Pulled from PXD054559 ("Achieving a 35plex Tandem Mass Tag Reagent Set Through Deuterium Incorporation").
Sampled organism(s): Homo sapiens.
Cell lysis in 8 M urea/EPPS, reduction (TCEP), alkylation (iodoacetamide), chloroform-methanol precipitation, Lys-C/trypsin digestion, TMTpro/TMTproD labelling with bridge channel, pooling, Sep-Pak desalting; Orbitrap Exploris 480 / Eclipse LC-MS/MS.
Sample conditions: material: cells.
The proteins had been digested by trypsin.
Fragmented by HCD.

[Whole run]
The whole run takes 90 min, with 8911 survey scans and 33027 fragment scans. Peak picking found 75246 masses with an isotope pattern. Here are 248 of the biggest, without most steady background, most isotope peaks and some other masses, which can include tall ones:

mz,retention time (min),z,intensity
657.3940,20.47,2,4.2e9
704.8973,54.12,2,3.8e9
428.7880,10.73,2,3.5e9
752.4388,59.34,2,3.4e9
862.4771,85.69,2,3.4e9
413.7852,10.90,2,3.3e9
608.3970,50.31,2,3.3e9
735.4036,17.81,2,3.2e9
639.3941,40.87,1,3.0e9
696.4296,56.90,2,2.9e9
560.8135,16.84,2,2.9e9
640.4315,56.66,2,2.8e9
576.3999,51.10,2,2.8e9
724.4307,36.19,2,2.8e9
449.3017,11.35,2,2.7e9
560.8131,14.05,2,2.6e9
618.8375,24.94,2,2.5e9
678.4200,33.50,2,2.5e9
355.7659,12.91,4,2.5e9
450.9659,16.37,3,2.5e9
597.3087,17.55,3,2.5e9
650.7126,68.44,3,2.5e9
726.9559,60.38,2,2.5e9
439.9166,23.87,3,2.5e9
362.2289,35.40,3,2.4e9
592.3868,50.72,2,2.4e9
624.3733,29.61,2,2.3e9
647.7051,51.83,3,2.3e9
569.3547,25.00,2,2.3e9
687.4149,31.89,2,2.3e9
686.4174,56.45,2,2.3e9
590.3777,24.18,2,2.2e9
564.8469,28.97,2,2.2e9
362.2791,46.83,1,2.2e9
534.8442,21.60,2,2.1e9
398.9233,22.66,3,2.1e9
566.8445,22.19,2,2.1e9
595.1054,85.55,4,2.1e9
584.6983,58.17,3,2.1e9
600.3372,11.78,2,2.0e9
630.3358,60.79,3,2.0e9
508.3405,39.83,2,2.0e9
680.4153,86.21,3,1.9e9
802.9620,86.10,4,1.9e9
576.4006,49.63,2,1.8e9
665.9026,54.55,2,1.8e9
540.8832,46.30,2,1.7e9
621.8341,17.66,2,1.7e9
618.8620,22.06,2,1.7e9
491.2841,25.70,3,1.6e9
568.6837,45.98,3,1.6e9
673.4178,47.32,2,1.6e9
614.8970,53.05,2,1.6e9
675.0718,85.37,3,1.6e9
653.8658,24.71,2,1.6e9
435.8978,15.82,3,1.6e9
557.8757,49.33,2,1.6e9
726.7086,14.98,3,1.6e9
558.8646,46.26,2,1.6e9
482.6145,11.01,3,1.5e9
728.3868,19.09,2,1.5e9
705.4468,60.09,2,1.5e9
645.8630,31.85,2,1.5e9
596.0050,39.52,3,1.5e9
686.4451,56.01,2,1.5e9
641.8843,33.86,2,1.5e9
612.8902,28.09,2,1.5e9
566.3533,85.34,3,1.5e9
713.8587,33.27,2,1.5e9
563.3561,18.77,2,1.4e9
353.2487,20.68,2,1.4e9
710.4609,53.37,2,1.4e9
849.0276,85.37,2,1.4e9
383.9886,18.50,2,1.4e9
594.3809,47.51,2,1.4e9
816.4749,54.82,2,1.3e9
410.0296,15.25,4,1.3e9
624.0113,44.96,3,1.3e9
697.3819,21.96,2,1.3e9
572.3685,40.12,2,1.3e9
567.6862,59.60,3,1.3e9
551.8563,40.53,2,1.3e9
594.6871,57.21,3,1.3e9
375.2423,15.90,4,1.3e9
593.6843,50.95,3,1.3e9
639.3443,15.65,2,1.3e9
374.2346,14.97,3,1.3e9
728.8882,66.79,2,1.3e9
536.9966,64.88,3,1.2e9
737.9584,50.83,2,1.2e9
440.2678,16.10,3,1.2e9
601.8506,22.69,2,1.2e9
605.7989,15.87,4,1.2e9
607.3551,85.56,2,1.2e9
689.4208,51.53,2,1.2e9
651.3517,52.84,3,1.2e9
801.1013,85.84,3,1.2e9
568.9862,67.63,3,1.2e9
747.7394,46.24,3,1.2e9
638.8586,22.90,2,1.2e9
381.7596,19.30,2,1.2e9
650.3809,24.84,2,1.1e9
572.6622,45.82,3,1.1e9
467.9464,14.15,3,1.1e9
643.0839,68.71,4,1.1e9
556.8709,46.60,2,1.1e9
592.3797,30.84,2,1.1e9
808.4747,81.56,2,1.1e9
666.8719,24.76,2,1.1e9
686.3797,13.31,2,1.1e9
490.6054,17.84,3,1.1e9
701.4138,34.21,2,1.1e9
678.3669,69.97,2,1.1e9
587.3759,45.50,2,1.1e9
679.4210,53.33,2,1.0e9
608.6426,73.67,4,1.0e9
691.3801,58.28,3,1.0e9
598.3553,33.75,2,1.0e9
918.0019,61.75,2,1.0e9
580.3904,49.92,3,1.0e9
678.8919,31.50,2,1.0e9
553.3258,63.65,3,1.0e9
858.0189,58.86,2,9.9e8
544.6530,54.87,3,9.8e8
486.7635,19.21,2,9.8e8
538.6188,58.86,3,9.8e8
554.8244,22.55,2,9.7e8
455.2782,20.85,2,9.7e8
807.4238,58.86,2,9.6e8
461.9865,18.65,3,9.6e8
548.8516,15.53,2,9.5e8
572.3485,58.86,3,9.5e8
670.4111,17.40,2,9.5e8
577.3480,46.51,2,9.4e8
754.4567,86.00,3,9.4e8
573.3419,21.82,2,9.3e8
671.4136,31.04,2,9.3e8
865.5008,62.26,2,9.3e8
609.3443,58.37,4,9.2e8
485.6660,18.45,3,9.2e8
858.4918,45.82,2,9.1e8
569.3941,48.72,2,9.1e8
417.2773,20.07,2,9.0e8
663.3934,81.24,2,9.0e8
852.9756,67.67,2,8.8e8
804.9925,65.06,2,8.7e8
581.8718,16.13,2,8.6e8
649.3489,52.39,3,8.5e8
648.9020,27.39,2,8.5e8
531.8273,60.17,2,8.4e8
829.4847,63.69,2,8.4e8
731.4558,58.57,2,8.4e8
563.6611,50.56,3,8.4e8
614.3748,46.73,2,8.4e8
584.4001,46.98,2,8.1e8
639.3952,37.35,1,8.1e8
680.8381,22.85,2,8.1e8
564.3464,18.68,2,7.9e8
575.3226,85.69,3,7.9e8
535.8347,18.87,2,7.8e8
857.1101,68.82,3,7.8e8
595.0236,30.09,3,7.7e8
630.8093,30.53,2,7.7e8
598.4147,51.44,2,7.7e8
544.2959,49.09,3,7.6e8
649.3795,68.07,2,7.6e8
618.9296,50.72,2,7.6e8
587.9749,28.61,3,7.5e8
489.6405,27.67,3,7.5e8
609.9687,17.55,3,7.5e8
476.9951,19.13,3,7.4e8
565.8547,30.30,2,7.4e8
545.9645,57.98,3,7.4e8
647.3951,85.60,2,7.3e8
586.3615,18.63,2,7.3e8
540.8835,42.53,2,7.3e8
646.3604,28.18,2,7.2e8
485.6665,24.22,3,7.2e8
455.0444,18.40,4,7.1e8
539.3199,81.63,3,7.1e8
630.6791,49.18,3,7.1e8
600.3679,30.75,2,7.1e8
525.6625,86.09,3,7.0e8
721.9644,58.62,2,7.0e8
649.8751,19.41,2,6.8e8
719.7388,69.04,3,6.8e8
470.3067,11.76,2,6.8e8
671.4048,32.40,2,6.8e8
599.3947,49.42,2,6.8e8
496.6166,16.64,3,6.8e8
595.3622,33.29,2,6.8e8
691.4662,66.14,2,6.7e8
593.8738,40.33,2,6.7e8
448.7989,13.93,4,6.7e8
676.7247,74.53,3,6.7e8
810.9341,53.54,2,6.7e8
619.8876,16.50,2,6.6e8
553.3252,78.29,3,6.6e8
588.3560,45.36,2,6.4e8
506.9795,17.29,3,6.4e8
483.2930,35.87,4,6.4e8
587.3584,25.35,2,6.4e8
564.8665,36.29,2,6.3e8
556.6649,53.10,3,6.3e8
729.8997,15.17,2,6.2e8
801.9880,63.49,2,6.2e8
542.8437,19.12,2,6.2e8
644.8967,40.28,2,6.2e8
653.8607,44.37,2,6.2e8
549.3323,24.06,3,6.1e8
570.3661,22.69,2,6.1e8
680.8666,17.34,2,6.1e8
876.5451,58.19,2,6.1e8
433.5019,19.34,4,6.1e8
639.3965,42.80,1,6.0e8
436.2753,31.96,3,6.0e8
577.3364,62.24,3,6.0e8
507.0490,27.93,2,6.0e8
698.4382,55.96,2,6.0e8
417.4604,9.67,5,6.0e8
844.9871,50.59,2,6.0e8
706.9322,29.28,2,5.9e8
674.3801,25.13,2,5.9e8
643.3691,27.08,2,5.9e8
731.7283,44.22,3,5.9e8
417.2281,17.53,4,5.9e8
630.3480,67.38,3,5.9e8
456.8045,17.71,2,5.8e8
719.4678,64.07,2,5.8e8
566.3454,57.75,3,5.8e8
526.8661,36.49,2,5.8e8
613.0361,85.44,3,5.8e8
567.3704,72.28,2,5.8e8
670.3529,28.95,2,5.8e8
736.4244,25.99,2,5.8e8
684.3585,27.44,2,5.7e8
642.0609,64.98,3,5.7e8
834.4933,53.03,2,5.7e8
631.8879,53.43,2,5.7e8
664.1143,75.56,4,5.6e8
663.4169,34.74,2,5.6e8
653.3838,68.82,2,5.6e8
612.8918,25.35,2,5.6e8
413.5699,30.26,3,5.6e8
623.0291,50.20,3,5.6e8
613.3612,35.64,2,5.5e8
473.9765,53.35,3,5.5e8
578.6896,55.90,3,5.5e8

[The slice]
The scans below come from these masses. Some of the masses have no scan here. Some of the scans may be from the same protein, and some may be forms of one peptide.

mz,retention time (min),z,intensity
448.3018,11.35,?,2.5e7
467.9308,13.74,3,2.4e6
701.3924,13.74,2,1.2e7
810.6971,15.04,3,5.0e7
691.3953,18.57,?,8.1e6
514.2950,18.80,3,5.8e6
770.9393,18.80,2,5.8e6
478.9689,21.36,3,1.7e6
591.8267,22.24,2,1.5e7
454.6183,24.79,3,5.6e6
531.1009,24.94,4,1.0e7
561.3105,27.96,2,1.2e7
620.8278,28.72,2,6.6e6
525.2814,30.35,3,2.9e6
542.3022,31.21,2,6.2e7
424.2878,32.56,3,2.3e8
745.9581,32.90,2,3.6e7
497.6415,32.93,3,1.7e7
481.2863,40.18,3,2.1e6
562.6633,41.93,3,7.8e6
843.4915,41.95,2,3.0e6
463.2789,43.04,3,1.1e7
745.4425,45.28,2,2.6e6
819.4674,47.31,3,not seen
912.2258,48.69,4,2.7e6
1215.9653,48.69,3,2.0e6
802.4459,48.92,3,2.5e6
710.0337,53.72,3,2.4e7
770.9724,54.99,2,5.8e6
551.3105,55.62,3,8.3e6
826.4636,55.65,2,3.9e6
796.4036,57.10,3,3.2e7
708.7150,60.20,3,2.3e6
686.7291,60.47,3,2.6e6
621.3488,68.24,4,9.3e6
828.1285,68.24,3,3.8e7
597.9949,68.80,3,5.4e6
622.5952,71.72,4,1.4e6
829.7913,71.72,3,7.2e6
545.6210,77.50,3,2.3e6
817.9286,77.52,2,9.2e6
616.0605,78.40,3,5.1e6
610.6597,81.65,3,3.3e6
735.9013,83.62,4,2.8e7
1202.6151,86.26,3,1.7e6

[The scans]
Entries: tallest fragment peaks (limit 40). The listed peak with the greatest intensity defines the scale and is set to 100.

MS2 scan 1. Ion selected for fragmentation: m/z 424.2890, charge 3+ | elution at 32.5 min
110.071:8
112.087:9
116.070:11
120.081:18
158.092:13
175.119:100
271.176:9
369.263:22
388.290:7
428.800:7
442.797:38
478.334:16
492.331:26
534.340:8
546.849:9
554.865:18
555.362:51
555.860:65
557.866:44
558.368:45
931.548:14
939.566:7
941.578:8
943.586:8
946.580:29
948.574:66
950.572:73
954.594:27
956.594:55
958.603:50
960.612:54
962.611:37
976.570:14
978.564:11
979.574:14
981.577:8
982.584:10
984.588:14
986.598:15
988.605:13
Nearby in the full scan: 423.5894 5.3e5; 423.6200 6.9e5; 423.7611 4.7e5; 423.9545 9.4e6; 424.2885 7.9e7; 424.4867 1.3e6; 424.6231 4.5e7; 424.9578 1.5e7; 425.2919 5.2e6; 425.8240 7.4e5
Peptide candidates: no reliable match

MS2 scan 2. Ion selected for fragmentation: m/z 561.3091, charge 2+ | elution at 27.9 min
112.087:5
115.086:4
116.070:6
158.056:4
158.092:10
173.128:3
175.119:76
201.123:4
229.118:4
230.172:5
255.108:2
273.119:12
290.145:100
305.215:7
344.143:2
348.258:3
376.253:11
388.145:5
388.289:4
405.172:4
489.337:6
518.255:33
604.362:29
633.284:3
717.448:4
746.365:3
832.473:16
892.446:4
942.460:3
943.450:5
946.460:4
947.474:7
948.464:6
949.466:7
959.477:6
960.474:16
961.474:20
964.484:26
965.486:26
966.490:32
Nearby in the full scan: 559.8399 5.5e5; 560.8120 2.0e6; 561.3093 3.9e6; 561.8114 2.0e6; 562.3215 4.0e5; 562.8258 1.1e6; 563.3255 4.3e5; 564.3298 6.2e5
Peptide candidates: {"[TMTpro]-ALDLDDR": 0.99}
Annotation: 112.09 is imm R-NH3 | 158.09 is y1-NH3 | 175.12 is y1 | 201.12 is internal-LD-CO | 229.12 is internal-LD | 273.12 is y2-NH3 | 290.15 is y2 | 305.22 is tag ion | 344.14 is internal-DLD | 348.26 is a1 | 376.25 is b1 | 388.15 is y3-NH3 | 405.17 is y3 | 489.34 is b2 | 518.26 is y4 | 604.36 is b3 | 633.28 is y5 | 717.45 is b4 | 746.37 is y6 | 832.47 is b5

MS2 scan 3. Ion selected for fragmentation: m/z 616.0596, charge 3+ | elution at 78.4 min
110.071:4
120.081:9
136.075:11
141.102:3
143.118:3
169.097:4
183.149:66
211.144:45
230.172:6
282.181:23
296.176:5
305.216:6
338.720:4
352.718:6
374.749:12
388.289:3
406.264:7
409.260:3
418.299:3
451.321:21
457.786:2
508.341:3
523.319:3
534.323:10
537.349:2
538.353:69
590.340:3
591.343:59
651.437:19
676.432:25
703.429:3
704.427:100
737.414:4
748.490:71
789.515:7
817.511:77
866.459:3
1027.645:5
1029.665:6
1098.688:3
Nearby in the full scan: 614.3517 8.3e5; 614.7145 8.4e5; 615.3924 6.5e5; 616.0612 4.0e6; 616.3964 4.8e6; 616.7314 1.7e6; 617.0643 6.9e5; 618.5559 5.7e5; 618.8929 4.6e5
Peptide candidates: {"[TMTpro]-TQGIIPLAPISK[TMTpro]": 0.99}
Annotation: 141.10 is internal-AP-CO | 169.10 is internal-AP | 183.15 is internal-IP-CO | 211.14 is internal-IP | 282.18 is internal-PLA | 305.22 is tag ion | 374.75 is y4(2+) | 406.26 is b1 | 451.32 is y1 | 534.32 is b2 | 538.35 is y2 | 591.34 is b3 | 651.44 is y3 | 676.43 is a4 | 704.43 is b4 | 748.49 is y4 | 789.52 is a5 | 817.51 is b5 | 1027.65 is b7 | 1029.67 is y7 | 1098.69 is b8

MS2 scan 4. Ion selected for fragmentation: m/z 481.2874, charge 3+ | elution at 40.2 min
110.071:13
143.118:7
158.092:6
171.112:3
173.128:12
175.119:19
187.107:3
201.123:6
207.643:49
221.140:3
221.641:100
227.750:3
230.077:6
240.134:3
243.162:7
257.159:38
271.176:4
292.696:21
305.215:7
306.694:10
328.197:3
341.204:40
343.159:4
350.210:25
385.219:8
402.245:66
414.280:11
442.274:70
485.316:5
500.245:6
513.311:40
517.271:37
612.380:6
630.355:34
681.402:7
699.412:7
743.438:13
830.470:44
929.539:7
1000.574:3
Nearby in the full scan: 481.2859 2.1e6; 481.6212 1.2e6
Peptide candidates: {"[TMTpro]-HAVSLLDGGLR": 0.99}
Annotation: 110.07 is imm H | 143.12 is internal-AV-CO | 158.09 is y1-NH3 | 171.11 is internal-AV | 173.13 is internal-SL-CO | 175.12 is y1 | 187.11 is internal-VS | 201.12 is internal-SL | 221.64 is b1(2+) | 230.08 is internal-DGG | 257.16 is b2(2+) | 271.18 is y2-NH3 | 305.22 is tag ion | 306.69 is b3(2+) | 328.20 is y3-NH3 | 341.20 is b4-H2O(2+) | 343.16 is internal-LDGG | 350.21 is b4(2+) | 385.22 is y4-NH3 | 402.25 is y4 | 414.28 is a1 | 442.27 is b1 | 485.32 is a2 | 500.25 is y5-NH3 | 513.31 is b2 | 517.27 is y5 | 612.38 is b3 | 630.36 is y6 | 681.40 is b4-H2O | 699.41 is b4 | 743.44 is y7 | 830.47 is y8 | 929.54 is y9 | 1000.57 is y10

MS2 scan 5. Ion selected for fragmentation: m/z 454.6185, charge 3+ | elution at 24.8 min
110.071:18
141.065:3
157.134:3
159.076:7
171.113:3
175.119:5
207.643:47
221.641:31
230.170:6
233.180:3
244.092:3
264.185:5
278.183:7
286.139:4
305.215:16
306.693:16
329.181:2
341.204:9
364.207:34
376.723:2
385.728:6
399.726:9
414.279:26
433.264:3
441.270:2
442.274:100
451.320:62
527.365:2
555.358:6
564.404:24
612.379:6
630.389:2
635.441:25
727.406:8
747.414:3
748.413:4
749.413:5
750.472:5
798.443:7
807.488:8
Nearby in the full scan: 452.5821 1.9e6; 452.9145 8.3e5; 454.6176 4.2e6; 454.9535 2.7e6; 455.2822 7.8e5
Peptide candidates: no peptide assigned

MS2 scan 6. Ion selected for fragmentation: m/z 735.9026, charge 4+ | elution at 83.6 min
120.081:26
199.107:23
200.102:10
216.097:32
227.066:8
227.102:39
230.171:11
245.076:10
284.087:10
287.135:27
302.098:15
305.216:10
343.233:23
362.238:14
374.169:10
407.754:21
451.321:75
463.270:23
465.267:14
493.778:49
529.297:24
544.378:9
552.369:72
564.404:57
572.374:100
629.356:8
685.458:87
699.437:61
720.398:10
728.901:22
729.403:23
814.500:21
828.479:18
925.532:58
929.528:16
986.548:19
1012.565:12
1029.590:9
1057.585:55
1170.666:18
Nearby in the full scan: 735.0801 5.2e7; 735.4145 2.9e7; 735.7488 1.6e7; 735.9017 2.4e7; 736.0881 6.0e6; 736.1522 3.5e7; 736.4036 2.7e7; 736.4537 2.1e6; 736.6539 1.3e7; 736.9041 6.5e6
Peptide candidates: {"[TMTpro]-GPLLEDGALSQAVSAGASSPEFTK[TMTpro]": 0.99}
Annotation: 120.08 is imm F | 199.11 is internal-PE-CO | 200.10 is internal-QA | 216.10 is internal-SQ | 227.07 is internal-ED-H2O | 227.10 is internal-PE | 245.08 is internal-ED | 284.09 is internal-EDG-H2O | 287.14 is internal-SQA | 302.10 is internal-EDG | 305.22 is tag ion | 362.24 is b1 | 374.17 is internal-PEF | 451.32 is y1 | 463.27 is y5(2+) | 544.38 is a3 | 552.37 is y2 | 572.37 is b3 | 685.46 is b4 | 699.44 is y3 | 814.50 is b5 | 828.48 is y4 | 925.53 is y5 | 929.53 is b6 | 986.55 is b7 | 1012.57 is y6 | 1029.59 is a8 | 1057.59 is b8 | 1170.67 is b9

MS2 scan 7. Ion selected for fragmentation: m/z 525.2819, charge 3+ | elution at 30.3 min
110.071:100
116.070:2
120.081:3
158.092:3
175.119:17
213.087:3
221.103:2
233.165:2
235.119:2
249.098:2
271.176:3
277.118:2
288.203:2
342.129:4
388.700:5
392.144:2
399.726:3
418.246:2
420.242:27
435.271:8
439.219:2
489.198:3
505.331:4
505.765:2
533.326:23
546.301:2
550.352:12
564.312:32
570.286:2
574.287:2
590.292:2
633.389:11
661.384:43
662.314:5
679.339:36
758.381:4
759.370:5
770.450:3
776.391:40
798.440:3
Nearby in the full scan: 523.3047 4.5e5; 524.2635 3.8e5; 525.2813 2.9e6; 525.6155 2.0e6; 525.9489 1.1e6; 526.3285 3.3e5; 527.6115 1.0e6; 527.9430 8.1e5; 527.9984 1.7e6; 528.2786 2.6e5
Peptide candidates: {"[TMTpro]-DLQHPN[Deamidated]EFIR": 0.99}
Annotation: 110.07 is imm H | 120.08 is imm F | 158.09 is y1-NH3 | 175.12 is y1 | 213.09 is internal-PN[Deamidated] | 235.12 is internal-HP | 271.18 is y2-NH3 | 277.12 is internal-EF | 288.20 is y2 | 342.13 is internal-PN[Deamidated]E | 388.70 is y6(2+) | 392.14 is internal-N[Deamidated]EF | 399.73 is b4(2+) | 418.25 is y3-NH3 | 420.24 is b1 | 435.27 is y3 | 489.20 is internal-PN[Deamidated]EF | 505.33 is a2 | 505.77 is b6(2+) | 533.33 is b2 | 546.30 is y4-H2O | 564.31 is y4 | 570.29 is b7(2+) | 633.39 is a3 | 661.38 is b3 | 662.31 is y5-NH3 | 679.34 is y5 | 758.38 is y6-H2O | 759.37 is y6-NH3 | 770.45 is a4 | 776.39 is y6 | 798.44 is b4

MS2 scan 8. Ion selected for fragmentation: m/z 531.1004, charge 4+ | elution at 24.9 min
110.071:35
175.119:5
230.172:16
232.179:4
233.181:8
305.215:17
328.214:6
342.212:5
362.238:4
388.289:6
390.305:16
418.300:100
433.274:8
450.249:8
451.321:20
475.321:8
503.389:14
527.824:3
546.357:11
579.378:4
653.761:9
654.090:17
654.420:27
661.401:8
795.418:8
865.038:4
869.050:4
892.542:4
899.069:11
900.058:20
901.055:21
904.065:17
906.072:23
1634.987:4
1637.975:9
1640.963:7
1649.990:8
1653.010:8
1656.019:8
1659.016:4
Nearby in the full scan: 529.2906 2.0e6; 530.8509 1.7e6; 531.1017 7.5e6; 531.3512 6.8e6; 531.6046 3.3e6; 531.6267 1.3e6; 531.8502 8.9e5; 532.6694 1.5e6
Peptide candidates: {"[TMTpro]-SK[TMTpro]TEALK[TMTpro]K[TMTpro]": 0.75}
Annotation: 305.22 is tag ion | 451.32 is y1 | 527.82 is b4(2+)

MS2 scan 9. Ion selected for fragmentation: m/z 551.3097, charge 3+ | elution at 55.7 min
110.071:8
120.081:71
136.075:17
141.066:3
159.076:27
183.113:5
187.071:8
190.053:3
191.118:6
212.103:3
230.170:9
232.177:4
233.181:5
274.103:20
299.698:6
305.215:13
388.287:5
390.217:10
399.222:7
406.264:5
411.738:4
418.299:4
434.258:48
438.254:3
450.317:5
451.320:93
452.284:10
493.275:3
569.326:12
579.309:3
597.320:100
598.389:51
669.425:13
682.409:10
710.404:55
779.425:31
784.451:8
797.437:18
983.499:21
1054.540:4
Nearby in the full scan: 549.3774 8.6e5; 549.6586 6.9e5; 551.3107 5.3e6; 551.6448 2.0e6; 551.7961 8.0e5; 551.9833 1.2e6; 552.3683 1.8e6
Peptide candidates: {"[TMTpro]-EYLSADAFK[TMTpro]": 0.99}
Annotation: 120.08 is imm F | 136.08 is imm Y | 141.07 is internal-SA-H2O | 159.08 is internal-SA | 187.07 is internal-AD | 274.10 is internal-SAD | 299.70 is y2(2+) | 305.22 is tag ion | 406.26 is a1 | 434.26 is b1 | 451.32 is y1 | 569.33 is a2 | 579.31 is b2-H2O | 597.32 is b2 | 598.39 is y2 | 669.43 is y3 | 682.41 is a3 | 710.40 is b3 | 779.43 is b4-H2O | 784.45 is y4 | 797.44 is b4 | 983.50 is b6 | 1054.54 is b7

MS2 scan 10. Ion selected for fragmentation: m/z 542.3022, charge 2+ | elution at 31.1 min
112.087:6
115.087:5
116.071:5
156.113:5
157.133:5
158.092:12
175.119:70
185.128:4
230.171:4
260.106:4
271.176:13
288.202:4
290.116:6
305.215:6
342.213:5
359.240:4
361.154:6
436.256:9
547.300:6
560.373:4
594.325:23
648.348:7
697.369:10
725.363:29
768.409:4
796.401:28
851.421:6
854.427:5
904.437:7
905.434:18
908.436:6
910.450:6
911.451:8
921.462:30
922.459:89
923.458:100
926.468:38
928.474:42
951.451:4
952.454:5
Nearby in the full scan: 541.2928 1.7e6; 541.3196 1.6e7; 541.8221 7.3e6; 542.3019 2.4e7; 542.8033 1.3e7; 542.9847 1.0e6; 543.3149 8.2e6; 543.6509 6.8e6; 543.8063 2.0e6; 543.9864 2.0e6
Peptide candidates: {"[TMTpro]-MTGMALR": 0.99}
Annotation: 112.09 is imm R-NH3 | 158.09 is y1-NH3 | 175.12 is y1 | 260.11 is internal-GMA | 271.18 is y2-NH3 | 288.20 is y2 | 290.12 is internal-TGM | 305.22 is tag ion | 342.21 is y3-NH3 | 359.24 is y3 | 361.15 is internal-TGMA | 436.26 is b1 | 547.30 is y5 | 594.33 is b3 | 648.35 is y6 | 697.37 is a4 | 725.36 is b4 | 768.41 is a5 | 796.40 is b5

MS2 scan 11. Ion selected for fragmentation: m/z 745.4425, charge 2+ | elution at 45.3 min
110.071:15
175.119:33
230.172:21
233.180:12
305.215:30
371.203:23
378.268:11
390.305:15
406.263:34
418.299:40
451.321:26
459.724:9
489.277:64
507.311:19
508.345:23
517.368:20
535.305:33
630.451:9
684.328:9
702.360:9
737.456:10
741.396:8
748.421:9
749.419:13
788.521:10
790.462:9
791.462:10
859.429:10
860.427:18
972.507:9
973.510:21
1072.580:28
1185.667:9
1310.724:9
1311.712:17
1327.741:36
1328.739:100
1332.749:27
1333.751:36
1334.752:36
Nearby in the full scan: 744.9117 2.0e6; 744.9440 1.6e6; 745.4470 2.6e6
Peptide candidates: {"[TMTpro]-LVISAPDSQVR with an M+1 precursor": 0.99}
Annotation: 175.12 is y1 | 305.22 is tag ion | 390.31 is a1 | 418.30 is b1 | 489.28 is y4 | 517.37 is b2 | 630.45 is b3 | 684.33 is y6-NH3 | 788.52 is b5 | 859.43 is y8 | 860.43 is y8 M+1 | 972.51 is y9 | 973.51 is y9 M+1

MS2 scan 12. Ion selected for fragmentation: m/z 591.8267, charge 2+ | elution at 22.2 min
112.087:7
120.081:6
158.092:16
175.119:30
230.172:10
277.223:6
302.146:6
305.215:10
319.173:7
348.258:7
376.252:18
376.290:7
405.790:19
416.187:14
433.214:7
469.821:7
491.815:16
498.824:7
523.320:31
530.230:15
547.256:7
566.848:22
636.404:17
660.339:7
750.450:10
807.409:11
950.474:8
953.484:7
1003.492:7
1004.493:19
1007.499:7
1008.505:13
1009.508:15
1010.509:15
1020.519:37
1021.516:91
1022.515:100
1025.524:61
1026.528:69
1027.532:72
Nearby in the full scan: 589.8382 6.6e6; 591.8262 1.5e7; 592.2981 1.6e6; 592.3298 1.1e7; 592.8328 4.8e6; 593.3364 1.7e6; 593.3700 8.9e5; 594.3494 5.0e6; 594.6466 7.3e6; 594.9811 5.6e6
Peptide candidates: {"[TMTpro]-AFLNNGSR": 0.90}
Annotation: 112.09 is imm R-NH3 | 120.08 is imm F | 158.09 is y1-NH3 | 175.12 is y1 | 302.15 is y3-NH3 | 305.22 is tag ion | 319.17 is y3 | 348.26 is a1 | 376.25 is b1 | 416.19 is y4-NH3 | 433.21 is y4 | 523.32 is b2 | 530.23 is y5-NH3 | 547.26 is y5 | 636.40 is b3 | 660.34 is y6 | 750.45 is b4 | 807.41 is y7

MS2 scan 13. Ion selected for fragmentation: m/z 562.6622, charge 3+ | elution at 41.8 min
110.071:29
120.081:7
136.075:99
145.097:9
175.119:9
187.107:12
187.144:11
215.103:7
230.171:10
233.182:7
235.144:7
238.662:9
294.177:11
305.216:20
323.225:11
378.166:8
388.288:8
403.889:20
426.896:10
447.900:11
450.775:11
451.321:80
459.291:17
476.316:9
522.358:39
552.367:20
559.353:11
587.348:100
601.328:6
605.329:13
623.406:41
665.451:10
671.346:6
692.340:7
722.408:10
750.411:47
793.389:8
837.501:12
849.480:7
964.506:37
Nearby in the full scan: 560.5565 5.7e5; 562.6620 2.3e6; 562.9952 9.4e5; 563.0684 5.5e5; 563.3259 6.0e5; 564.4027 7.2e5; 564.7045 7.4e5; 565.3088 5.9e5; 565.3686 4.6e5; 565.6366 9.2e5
Peptide candidates: {"[TMTpro]-PGQYVDVTAK[TMTpro]": 0.99}
Annotation: 136.08 is imm Y | 187.11 is internal-VD-CO | 215.10 is internal-VD | 305.22 is tag ion | 378.17 is internal-YVD | 451.32 is y1 | 459.29 is b2 | 522.36 is y2 | 559.35 is a3 | 587.35 is b3 | 623.41 is y3 | 750.41 is b4 | 837.50 is y5 | 849.48 is b5 | 964.51 is b6

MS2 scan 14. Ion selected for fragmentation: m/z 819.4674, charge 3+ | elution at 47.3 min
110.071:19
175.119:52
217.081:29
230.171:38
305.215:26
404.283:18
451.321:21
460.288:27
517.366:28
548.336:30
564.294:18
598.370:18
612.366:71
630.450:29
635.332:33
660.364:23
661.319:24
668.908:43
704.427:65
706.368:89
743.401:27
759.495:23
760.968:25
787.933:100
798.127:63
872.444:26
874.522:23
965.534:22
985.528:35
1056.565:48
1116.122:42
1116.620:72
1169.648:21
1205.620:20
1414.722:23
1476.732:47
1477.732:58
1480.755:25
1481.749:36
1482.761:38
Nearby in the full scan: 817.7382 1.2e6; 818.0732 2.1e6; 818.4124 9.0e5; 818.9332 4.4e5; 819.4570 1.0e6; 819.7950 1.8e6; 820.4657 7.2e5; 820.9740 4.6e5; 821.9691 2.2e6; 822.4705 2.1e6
Peptide candidates: {"[TMTpro]-K[TMTpro]TQEQLALEM[Oxidation]AELTAR": 0.90}
Annotation: 175.12 is y1 | 305.22 is tag ion | 460.29 is y4 | 548.34 is b4(2+) | 612.37 is b5(2+) | 660.36 is y6 | 668.91 is b6(2+) | 704.43 is b7(2+) | 743.40 is y7-CH4SO | 760.97 is b8(2+) | 798.13 is prec-CH4SO(3+) | 872.44 is y8-CH4SO | 985.53 is y9-CH4SO | 1056.57 is y10-CH4SO | 1169.65 is y11-CH4SO

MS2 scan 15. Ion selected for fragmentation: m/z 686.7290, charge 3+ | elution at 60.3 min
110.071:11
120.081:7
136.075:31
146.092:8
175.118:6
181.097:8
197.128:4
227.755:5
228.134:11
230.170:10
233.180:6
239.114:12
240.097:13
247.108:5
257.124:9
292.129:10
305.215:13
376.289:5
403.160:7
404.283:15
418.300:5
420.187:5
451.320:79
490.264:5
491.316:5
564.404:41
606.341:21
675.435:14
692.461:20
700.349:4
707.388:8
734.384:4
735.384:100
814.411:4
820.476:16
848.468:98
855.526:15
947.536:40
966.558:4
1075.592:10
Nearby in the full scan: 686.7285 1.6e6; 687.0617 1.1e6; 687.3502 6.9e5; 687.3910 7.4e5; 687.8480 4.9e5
Peptide candidates: {"[TMTpro]-VSDELVQQYQIK[TMTpro]": 0.99}
Annotation: 136.08 is imm Y | 228.13 is internal-VQ | 257.12 is internal-QQ | 292.13 is internal-QY | 305.22 is tag ion | 376.29 is a1 | 404.28 is b1 | 420.19 is internal-QQY | 451.32 is y1 | 491.32 is b2 | 564.40 is y2 | 606.34 is b3 | 675.44 is y3-NH3 | 692.46 is y3 | 707.39 is a4 | 735.38 is b4 | 820.48 is a5 | 848.47 is b5 | 855.53 is y4 | 947.54 is b6 | 966.56 is y5-NH3 | 1075.59 is b7

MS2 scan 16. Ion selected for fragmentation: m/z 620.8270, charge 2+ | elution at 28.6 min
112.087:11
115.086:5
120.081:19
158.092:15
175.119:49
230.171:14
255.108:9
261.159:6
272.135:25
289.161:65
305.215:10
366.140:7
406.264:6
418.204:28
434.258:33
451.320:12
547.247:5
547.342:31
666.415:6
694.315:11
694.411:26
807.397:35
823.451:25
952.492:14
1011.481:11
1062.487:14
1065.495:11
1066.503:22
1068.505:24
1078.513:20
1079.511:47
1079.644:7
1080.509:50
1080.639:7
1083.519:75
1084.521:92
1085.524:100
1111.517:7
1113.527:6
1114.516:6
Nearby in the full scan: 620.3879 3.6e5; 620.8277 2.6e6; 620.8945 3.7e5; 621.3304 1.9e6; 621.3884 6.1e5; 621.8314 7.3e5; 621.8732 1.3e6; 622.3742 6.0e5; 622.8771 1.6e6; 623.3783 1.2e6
Peptide candidates: {"[TMTpro]-ELFEENR": 0.99}
Annotation: 112.09 is imm R-NH3 | 120.08 is imm F | 158.09 is y1-NH3 | 175.12 is y1 | 261.16 is internal-LF | 272.14 is y2-NH3 | 289.16 is y2 | 305.22 is tag ion | 406.26 is a1 | 418.20 is y3 | 434.26 is b1 | 547.25 is y4 | 547.34 is b2 | 666.42 is a3 | 694.32 is y5 | 694.41 is b3 | 807.40 is y6 | 823.45 is b4 | 952.49 is b5

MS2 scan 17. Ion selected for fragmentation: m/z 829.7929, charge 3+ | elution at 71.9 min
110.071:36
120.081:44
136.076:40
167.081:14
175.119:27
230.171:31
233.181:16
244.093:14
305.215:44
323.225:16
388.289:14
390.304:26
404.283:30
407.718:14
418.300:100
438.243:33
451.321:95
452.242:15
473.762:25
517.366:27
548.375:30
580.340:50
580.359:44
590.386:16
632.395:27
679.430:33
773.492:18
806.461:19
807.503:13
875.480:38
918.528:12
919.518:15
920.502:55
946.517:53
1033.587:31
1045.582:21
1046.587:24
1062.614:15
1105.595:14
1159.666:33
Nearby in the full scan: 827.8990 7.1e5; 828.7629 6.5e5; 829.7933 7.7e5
Peptide candidates: {"[TMTpro]-VLDQDAVSSFSVQQVEK[TMTpro]": 0.99}
Annotation: 120.08 is imm F | 305.22 is tag ion | 404.28 is b1 | 451.32 is y1 | 517.37 is b2 | 580.36 is y2 | 632.40 is b3 | 679.43 is y3 | 875.48 is b5 | 918.53 is y5-NH3 | 946.52 is b6 | 1045.58 is b7 | 1046.59 is b7 M+1

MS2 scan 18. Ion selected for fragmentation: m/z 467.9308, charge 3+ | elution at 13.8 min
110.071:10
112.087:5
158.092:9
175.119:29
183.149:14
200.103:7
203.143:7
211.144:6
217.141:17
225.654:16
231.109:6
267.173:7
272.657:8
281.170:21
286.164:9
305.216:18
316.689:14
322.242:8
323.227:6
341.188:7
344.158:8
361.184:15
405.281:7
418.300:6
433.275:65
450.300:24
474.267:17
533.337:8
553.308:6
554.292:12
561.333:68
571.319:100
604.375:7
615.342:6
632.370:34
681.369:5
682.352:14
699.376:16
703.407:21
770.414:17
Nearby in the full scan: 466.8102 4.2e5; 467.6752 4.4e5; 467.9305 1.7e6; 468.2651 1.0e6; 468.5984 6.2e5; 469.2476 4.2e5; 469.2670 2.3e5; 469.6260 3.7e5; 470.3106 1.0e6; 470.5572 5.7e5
Peptide candidates: {"[TMTpro]-QQAAQPLGER": 0.99}
Annotation: 112.09 is imm R-NH3 | 158.09 is y1-NH3 | 175.12 is y1 | 183.15 is internal-PL-CO | 200.10 is internal-QA | 211.14 is internal-PL | 286.16 is y5(2+) | 305.22 is tag ion | 341.19 is y6-H2O(2+) | 344.16 is y3-NH3 | 361.18 is y3 | 405.28 is a1 | 433.28 is b1 | 474.27 is y4 | 533.34 is a2 | 553.31 is y5-H2O | 554.29 is y5-NH3 | 561.33 is b2 | 571.32 is y5 | 604.38 is a3 | 615.34 is b3-NH3 | 632.37 is b3 | 681.37 is y6-H2O | 682.35 is y6-NH3 | 699.38 is y6 | 703.41 is b4 | 770.41 is y7

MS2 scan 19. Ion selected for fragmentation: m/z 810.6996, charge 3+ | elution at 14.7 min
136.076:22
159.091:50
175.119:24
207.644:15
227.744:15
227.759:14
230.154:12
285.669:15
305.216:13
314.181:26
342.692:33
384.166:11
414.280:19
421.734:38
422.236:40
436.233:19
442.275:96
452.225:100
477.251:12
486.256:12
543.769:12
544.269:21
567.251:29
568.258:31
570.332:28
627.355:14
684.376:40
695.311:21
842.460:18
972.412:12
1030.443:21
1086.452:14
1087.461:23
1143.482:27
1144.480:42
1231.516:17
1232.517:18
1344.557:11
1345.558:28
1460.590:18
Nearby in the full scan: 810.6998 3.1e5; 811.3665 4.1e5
Peptide candidates: {"[TMTpro]-HQGGWTDGGSGGGGGYQDGGYR": 0.99}
Annotation: 136.08 is imm Y | 159.09 is imm W | 175.12 is y1 | 285.67 is b2(2+) | 305.22 is tag ion | 314.18 is b3(2+) | 342.69 is b4(2+) | 414.28 is a1 | 442.28 is b1 | 452.23 is y4 | 477.25 is b6-H2O(2+) | 486.26 is b6(2+) | 543.77 is b7(2+) | 567.25 is y5 | 570.33 is b2 | 627.36 is b3 | 684.38 is b4 | 695.31 is y6 | 972.41 is y9 | 1086.45 is y11 | 1143.48 is y12 | 1344.56 is y15

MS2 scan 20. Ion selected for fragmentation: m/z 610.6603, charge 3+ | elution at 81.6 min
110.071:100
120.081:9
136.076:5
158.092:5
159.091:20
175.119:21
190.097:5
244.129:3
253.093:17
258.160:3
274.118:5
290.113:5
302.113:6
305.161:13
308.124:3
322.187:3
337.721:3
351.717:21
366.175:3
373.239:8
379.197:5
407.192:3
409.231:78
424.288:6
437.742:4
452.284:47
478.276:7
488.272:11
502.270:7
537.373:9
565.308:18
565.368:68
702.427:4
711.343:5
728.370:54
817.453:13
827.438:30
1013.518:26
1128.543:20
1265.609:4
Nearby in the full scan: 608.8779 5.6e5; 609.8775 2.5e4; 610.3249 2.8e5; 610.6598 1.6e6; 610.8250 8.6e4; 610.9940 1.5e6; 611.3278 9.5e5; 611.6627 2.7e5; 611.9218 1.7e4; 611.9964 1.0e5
Peptide candidates: {"[TMTpro]-FIHDWVYSGVFR": 0.99}
Annotation: 110.07 is imm H | 120.08 is imm F | 136.08 is imm Y | 158.09 is y1-NH3 | 159.09 is imm W | 175.12 is y1 | 244.13 is internal-SGV | 253.09 is internal-HD | 274.12 is internal-DW-CO | 290.11 is internal-YSG-H2O | 302.11 is internal-DW | 305.16 is y2-NH3 | 308.12 is internal-YSG | 322.19 is y2 | 351.72 is b3(2+) | 366.18 is internal-IHD | 407.19 is internal-VYSG | 409.23 is b4(2+) | 424.29 is a1 | 452.28 is b1 | 478.28 is y4 | 502.27 is b5(2+) | 537.37 is a2 | 565.31 is y5 | 565.37 is b2 | 702.43 is b3 | 711.34 is y6-NH3 | 728.37 is y6 | 817.45 is b4 | 827.44 is y7 | 1013.52 is y8 | 1128.54 is y9 | 1265.61 is y10

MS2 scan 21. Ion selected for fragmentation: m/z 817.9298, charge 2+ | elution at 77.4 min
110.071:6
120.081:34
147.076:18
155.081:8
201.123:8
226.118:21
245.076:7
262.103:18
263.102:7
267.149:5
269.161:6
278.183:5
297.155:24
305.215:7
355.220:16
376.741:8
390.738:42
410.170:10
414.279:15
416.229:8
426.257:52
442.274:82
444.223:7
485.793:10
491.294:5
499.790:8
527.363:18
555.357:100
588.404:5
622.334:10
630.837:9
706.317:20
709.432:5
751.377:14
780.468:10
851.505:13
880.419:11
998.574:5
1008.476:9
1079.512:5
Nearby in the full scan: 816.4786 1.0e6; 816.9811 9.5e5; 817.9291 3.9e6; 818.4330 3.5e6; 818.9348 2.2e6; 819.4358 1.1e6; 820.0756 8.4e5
Peptide candidates: {"[TMTpro]-HIPGAAFFDIDQ": 0.99}
Annotation: 110.07 is imm H | 120.08 is imm F | 147.08 is y1 | 155.08 is internal-PG | 226.12 is internal-PGA | 245.08 is y2-NH3 | 262.10 is y2 | 263.10 is internal-FD | 297.16 is internal-PGAA | 305.22 is tag ion | 410.17 is internal-FFD | 414.28 is a1 | 426.26 is b6(2+) | 442.27 is b1 | 444.22 is internal-PGAAF | 499.79 is b7(2+) | 527.36 is a2 | 555.36 is b2 | 630.84 is b9(2+) | 709.43 is b4 | 780.47 is b5 | 851.51 is b6 | 998.57 is b7

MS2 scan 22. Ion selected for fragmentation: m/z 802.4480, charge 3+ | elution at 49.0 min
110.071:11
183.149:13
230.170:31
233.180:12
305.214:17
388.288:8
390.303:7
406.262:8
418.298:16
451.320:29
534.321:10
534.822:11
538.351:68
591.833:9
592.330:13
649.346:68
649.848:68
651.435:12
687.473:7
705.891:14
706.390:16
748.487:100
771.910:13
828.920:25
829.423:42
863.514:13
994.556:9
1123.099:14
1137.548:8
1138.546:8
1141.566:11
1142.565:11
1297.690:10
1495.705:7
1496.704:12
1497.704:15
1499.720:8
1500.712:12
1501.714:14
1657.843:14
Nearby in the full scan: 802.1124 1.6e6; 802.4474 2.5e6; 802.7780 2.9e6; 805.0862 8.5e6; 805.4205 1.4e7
Peptide candidates: {"[TMTpro]-TK[TMTpro]NDDDIMDPISK[TMTpro] with an M+1 precursor": 0.99}
Annotation: 305.21 is tag ion | 406.26 is b1 | 451.32 is y1 | 534.32 is b4(2+) | 534.82 is b4(2+) M+1 | 538.35 is y2 | 591.83 is b5(2+) | 592.33 is b5(2+) M+1 | 649.35 is b6(2+) | 649.85 is b6(2+) M+1 | 651.44 is y3 | 705.89 is b7(2+) | 706.39 is b7(2+) M+1 | 748.49 is y4 | 828.92 is b9(2+) | 829.42 is b9(2+) M+1 | 863.51 is y5 | 994.56 is y6 | 1297.69 is b6

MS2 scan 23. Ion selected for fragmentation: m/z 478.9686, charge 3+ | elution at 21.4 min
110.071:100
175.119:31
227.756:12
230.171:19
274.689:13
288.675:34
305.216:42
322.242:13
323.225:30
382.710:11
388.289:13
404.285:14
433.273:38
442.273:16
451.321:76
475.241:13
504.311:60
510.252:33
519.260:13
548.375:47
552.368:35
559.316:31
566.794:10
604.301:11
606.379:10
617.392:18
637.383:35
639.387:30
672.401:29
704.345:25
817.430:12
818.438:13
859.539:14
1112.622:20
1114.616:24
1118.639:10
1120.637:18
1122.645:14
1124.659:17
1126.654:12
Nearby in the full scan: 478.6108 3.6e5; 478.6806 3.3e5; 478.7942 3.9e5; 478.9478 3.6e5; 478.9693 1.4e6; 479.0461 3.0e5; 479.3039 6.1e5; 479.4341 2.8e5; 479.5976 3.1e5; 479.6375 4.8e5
Peptide candidates: {"[TMTpro]-RDLPTPK[TMTpro]": 0.95}
Annotation: 274.69 is y2(2+) | 288.68 is b2(2+) | 305.22 is tag ion | 451.32 is y1 | 548.38 is y2 | 559.32 is b2-NH3 | 672.40 is b3-NH3

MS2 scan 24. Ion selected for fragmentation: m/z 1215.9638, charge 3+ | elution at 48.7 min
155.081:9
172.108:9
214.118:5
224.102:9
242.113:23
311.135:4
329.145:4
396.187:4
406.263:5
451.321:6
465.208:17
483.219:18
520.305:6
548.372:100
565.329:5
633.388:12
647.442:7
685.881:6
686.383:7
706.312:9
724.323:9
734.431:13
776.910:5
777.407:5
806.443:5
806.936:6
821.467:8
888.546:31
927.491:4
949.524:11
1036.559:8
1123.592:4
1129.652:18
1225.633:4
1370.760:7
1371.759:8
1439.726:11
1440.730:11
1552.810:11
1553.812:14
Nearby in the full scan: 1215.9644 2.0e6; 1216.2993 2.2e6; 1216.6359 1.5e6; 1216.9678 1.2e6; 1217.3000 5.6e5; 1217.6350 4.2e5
Peptide candidates: {"[TMTpro]-TNLTSQSSTTNLPGSPGSPGSPGSPGSPGSVPK[TMTpro]": 0.99}
Annotation: 155.08 is internal-PG | 224.10 is internal-PGS-H2O | 242.11 is internal-PGS | 329.15 is internal-SPGS | 396.19 is internal-PGSPG | 406.26 is b1 | 451.32 is y1 | 483.22 is internal-PGSPGS | 520.31 is b2 | 548.37 is y2 | 565.33 is y9(2+) | 633.39 is b3 | 647.44 is y3 | 685.88 is y12(2+) | 686.38 is y12(2+) M+1 | 734.43 is b4 | 806.44 is y15(2+) | 821.47 is b5 | 888.55 is y6 | 949.52 is b6 | 1036.56 is b7 | 1123.59 is b8 | 1129.65 is y9 | 1370.76 is y12 | 1371.76 is y12 M+1 | 1439.73 is b11 | 1440.73 is b11 M+1 | 1552.81 is b12 | 1553.81 is b12 M+1

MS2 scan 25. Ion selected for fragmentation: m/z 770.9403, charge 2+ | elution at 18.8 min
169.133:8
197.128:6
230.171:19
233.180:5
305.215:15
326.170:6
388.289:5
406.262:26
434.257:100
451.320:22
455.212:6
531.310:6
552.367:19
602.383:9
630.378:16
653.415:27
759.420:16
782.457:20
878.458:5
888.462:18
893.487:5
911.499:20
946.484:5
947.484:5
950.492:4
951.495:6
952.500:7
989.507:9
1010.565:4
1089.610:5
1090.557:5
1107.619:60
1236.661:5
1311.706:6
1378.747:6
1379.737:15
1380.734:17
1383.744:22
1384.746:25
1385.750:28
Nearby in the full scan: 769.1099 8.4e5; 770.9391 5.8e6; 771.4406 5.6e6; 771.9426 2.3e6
Peptide candidates: {"[TMTpro]-EPVEETTK[TMTpro]": 0.99}
Annotation: 169.13 is internal-PV-CO | 197.13 is internal-PV | 305.22 is tag ion | 326.17 is internal-PVE | 406.26 is a1 | 434.26 is b1 | 451.32 is y1 | 455.21 is internal-PVEE | 531.31 is b2 | 552.37 is y2 | 602.38 is a3 | 630.38 is b3 | 653.42 is y3 | 759.42 is b4 | 782.46 is y4 | 888.46 is b5 | 893.49 is y5-H2O | 911.50 is y5 | 989.51 is b6 | 1010.57 is y6 | 1089.61 is y7-H2O | 1090.56 is b7 | 1107.62 is y7

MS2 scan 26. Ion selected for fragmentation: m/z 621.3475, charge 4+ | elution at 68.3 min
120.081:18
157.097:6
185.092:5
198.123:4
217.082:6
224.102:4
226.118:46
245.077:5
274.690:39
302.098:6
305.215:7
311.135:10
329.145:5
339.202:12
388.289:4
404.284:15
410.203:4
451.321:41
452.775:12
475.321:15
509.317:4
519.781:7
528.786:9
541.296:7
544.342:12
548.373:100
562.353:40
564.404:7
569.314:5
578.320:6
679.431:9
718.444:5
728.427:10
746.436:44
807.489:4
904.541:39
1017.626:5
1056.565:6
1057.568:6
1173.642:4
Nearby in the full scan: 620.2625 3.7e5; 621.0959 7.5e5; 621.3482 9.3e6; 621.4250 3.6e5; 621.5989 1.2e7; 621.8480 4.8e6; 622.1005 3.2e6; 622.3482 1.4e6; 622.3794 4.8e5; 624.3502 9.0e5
Peptide candidates: {"[TMTpro]-VASPSPSGSVLFTDEGVPK[TMTpro]": 0.90}
Annotation: 120.08 is imm F | 157.10 is internal-GV | 185.09 is internal-SP | 217.08 is internal-TD | 245.08 is internal-DE | 274.69 is y2(2+) | 302.10 is internal-DEG | 305.22 is tag ion | 329.15 is internal-SPSG | 404.28 is b1 | 451.32 is y1 | 475.32 is b2 | 541.30 is internal-PSGSVL | 544.34 is b3-H2O | 548.37 is y2 | 562.35 is b3 | 718.44 is a5 | 728.43 is b5-H2O | 746.44 is b5 | 1056.57 is b9-H2O | 1057.57 is b9-H2O M+1 | 1173.64 is b10

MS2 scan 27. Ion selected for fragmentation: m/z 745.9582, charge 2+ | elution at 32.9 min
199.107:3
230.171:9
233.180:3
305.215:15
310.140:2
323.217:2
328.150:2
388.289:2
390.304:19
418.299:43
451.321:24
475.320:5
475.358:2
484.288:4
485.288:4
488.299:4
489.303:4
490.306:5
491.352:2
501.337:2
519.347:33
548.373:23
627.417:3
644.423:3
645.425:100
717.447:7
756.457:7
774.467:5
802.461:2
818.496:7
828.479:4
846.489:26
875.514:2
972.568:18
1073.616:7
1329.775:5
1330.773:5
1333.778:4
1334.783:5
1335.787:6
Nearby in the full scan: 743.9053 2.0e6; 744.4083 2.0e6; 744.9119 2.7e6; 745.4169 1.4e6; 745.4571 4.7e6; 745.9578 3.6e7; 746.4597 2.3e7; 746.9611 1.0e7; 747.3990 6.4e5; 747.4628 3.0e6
Peptide candidates: {"[TMTpro]-ITPTEPPK[TMTpro]": 0.99}
Annotation: 199.11 is internal-TP | 305.22 is tag ion | 310.14 is internal-PTE-H2O | 328.15 is internal-PTE | 390.30 is a1 | 418.30 is b1 | 451.32 is y1 | 491.35 is a2 | 501.34 is b2-H2O | 519.35 is b2 | 548.37 is y2 | 627.42 is y3-H2O | 645.43 is y3 | 717.45 is b4 | 756.46 is y4-H2O | 774.47 is y4 | 818.50 is a5 | 828.48 is b5-H2O | 846.49 is b5 | 875.51 is y5 | 972.57 is y6 | 1073.62 is y7

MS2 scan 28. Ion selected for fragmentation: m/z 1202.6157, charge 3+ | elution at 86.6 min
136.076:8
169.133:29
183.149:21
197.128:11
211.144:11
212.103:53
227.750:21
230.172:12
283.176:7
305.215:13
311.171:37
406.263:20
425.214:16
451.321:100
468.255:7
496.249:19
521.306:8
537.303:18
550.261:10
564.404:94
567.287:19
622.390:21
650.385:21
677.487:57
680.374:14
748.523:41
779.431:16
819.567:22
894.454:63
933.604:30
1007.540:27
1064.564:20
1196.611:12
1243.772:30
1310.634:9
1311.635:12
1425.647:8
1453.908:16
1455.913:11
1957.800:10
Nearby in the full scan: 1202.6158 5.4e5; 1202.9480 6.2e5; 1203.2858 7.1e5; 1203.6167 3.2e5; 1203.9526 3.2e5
Peptide candidates: {"[TMTpro]-TMLEDLGMDDEGDDDPVPLPNVNAAILK[TMTpro]": 0.99}
Annotation: 169.13 is internal-PV-CO | 183.15 is internal-PL-CO | 197.13 is internal-PV | 211.14 is internal-PL | 212.10 is internal-PN | 305.22 is tag ion | 311.17 is internal-PNV | 406.26 is b1 | 425.21 is internal-PNVN | 451.32 is y1 | 496.25 is internal-PNVNA | 521.31 is internal-PLPNV | 537.30 is b2 | 564.40 is y2 | 567.29 is internal-PNVNAA | 622.39 is y9(2+) | 650.39 is b3 | 677.49 is y3 | 748.52 is y4 | 779.43 is b4 | 819.57 is y5 | 894.45 is b5 | 933.60 is y6 | 1007.54 is b6 | 1064.56 is b7 | 1196.61 is prec-H2O(3+) | 1243.77 is y9 | 1310.63 is b9 | 1311.64 is b9 M+1 | 1425.65 is b10 | 1453.91 is y11

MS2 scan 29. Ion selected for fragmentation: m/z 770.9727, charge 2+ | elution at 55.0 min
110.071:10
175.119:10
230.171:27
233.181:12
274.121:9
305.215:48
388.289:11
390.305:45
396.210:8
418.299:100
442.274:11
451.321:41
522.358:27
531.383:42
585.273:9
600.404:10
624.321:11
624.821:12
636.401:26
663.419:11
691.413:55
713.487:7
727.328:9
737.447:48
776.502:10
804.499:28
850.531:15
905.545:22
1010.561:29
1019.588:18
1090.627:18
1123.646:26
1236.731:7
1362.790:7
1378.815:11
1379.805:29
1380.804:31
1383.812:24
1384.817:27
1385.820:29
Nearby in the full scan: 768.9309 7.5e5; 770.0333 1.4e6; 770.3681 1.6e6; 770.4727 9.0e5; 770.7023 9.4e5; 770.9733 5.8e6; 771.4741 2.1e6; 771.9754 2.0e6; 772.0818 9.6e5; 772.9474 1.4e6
Peptide candidates: {"[TMTpro]-IIC[Carbamidomethyl]ITNAK[TMTpro]": 0.99}
Annotation: 274.12 is internal-IC[Carbamidomethyl] | 305.22 is tag ion | 390.31 is a1 | 418.30 is b1 | 451.32 is y1 | 522.36 is y2 | 531.38 is b2 | 636.40 is y3 | 663.42 is a3 | 691.41 is b3 | 737.45 is y4 | 776.50 is a4 | 804.50 is b4 | 850.53 is y5 | 905.55 is b5 | 1010.56 is y6 | 1019.59 is b6 | 1090.63 is b7 | 1123.65 is y7

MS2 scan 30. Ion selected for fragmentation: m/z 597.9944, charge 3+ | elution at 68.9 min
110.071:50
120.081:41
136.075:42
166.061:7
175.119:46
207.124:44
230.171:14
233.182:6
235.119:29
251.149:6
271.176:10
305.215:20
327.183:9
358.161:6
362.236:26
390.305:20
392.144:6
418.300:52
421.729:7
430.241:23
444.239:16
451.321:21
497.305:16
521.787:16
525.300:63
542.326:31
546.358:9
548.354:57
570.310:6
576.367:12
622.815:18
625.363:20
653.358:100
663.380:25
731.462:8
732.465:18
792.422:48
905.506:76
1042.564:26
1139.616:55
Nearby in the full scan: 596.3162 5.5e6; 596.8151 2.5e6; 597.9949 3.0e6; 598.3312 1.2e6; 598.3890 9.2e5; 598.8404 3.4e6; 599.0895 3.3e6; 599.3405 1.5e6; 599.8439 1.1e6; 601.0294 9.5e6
Peptide candidates: {"[TMTpro]-GYQPHLEDFLLR": 0.99}
Annotation: 110.07 is imm H | 120.08 is imm F | 136.08 is imm Y | 175.12 is y1 | 207.12 is internal-PH-CO | 235.12 is internal-PH | 251.15 is internal-HL | 271.18 is y2-NH3 | 305.22 is tag ion | 358.16 is internal-LED | 362.24 is b1 | 392.14 is internal-EDF | 444.24 is b5(2+) | 497.31 is a2 | 521.79 is y8(2+) | 525.30 is b2 | 548.35 is y4 | 570.31 is y9(2+) | 622.82 is b8(2+) | 625.36 is a3 | 653.36 is b3 | 663.38 is y5 | 792.42 is y6 | 905.51 is y7 | 1042.56 is y8 | 1139.62 is y9

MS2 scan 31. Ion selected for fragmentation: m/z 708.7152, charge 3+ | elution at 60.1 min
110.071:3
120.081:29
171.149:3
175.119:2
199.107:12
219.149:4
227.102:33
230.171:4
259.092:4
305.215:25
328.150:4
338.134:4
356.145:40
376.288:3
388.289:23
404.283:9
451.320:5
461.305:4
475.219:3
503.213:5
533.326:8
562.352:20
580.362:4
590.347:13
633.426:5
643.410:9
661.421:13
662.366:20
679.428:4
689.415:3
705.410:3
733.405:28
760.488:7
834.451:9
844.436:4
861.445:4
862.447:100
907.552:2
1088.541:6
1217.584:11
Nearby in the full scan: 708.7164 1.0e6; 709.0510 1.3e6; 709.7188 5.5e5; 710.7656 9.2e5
Peptide candidates: unassigned

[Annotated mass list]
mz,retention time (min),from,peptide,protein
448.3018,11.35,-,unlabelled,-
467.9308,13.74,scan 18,[TMTpro]-QQAAQPLGER,PCYT2
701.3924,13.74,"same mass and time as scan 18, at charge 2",[TMTpro]-QQAAQPLGER,PCYT2
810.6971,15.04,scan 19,[TMTpro]-HQGGWTDGGSGGGGGYQDGGYR,FAM98A
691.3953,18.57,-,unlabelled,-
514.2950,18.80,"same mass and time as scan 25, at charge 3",[TMTpro]-EPVEETTK[TMTpro],TASOR
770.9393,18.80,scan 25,[TMTpro]-EPVEETTK[TMTpro],TASOR
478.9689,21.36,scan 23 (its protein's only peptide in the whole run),[TMTpro]-RDLPTPK[TMTpro],CDCA2 (rests on one peptide)
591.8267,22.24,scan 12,[TMTpro]-AFLNNGSR,PPP4R3A
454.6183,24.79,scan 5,unlabelled,-
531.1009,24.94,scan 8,[TMTpro]-SK[TMTpro]TEALK[TMTpro]K[TMTpro] (uncertain),"COPB1, if the peptide is right"
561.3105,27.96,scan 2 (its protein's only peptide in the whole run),[TMTpro]-ALDLDDR,ABRAXAS1 (rests on one peptide)
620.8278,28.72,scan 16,[TMTpro]-ELFEENR,TASOR
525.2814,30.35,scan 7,[TMTpro]-DLQHPN[Deamidated]EFIR,COPB1
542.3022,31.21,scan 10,[TMTpro]-MTGMALR,SLC25A10
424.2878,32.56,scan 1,unlabelled,-
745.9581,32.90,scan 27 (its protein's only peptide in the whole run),[TMTpro]-ITPTEPPK[TMTpro],ITSN1 (rests on one peptide)
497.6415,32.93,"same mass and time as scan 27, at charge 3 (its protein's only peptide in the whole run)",[TMTpro]-ITPTEPPK[TMTpro],ITSN1 (rests on one peptide)
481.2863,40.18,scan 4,[TMTpro]-HAVSLLDGGLR,MPST
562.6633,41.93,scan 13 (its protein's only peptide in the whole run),[TMTpro]-PGQYVDVTAK[TMTpro],MRPL3 (rests on one peptide)
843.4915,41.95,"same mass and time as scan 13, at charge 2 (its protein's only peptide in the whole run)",[TMTpro]-PGQYVDVTAK[TMTpro],MRPL3 (rests on one peptide)
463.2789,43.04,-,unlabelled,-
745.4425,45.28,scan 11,[TMTpro]-LVISAPDSQVR with an M+1 precursor,MED13
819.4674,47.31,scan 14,[TMTpro]-K[TMTpro]TQEQLALEM[Oxidation]AELTAR,MSN
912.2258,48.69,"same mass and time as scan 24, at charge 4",[TMTpro]-TNLTSQSSTTNLPGSPGSPGSPGSPGSPGSVPK[TMTpro],PPP4R3A
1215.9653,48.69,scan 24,[TMTpro]-TNLTSQSSTTNLPGSPGSPGSPGSPGSPGSVPK[TMTpro],PPP4R3A
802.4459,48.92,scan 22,[TMTpro]-TK[TMTpro]NDDDIMDPISK[TMTpro] with an M+1 precursor,PPP4R3A
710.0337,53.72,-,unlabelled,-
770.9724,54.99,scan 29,[TMTpro]-IIC[Carbamidomethyl]ITNAK[TMTpro],INTS13
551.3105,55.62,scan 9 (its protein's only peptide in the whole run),[TMTpro]-EYLSADAFK[TMTpro],ERAP1 (rests on one peptide)
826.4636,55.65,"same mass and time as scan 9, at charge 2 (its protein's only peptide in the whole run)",[TMTpro]-EYLSADAFK[TMTpro],ERAP1 (rests on one peptide)
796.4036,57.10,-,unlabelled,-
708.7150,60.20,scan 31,unlabelled,-
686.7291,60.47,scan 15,[TMTpro]-VSDELVQQYQIK[TMTpro],MED13
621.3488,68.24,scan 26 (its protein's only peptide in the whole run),[TMTpro]-VASPSPSGSVLFTDEGVPK[TMTpro],NDUFV3 (rests on one peptide)
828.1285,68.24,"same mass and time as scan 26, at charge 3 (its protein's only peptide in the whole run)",[TMTpro]-VASPSPSGSVLFTDEGVPK[TMTpro],NDUFV3 (rests on one peptide)
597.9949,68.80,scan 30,[TMTpro]-GYQPHLEDFLLR,TUBGCP6
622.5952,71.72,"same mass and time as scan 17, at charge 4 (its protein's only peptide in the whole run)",[TMTpro]-VLDQDAVSSFSVQQVEK[TMTpro],PSD3 (rests on one peptide)
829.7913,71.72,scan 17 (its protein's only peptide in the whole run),[TMTpro]-VLDQDAVSSFSVQQVEK[TMTpro],PSD3 (rests on one peptide)
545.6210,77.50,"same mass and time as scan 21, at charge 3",[TMTpro]-HIPGAAFFDIDQ,MPST
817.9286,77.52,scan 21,[TMTpro]-HIPGAAFFDIDQ,MPST
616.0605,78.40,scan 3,[TMTpro]-TQGIIPLAPISK[TMTpro],INTS13
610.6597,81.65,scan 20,[TMTpro]-FIHDWVYSGVFR,TUBGCP6
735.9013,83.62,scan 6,[TMTpro]-GPLLEDGALSQAVSAGASSPEFTK[TMTpro],FAM98A
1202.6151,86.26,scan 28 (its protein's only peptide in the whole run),[TMTpro]-TMLEDLGMDDEGDDDPVPLPNVNAAILK[TMTpro],SKP1 (rests on one peptide)

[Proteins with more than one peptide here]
- Scans 3 and 29: 2 peptides of Integrator complex subunit 13 (INTS13, Q9NVM9). These scans cover residues 38-49 and 160-167 of its 706 residues.
- Scans 4 and 21: 2 peptides of 3-mercaptopyruvate sulfurtransferase (MPST, P25325). These scans cover residues 53-64 and 123-133 of its 297 residues.
- Scans 6 and 19: 2 peptides of Protein FAM98A (FAM98A, Q8NCA5). These scans cover residues 21-44 and 379-400 of its 518 residues.
- Scans 11 and 15: 2 peptides of Mediator of RNA polymerase II transcription subunit 13 (MED13, Q9UHV7). These scans cover residues 497-507 and 667-678 of its 2174 residues.
- Scans 12, 22 and 24: 3 peptides of Serine/threonine-protein phosphatase 4 regulatory subunit 3A (PPP4R3A, Q6IN85). These scans cover residues 586-593, 703-715 and 754-786 of its 833 residues.
- Scans 16 and 25: 2 peptides of Protein TASOR (TASOR, Q9UK61). These scans cover residues 621-627 and 1185-1192 of its 1670 residues.
- Scans 20 and 30: 2 peptides of Gamma-tubulin complex component 6 (TUBGCP6, Q96RT7). These scans cover residues 535-546 and 1798-1809 of its 1819 residues.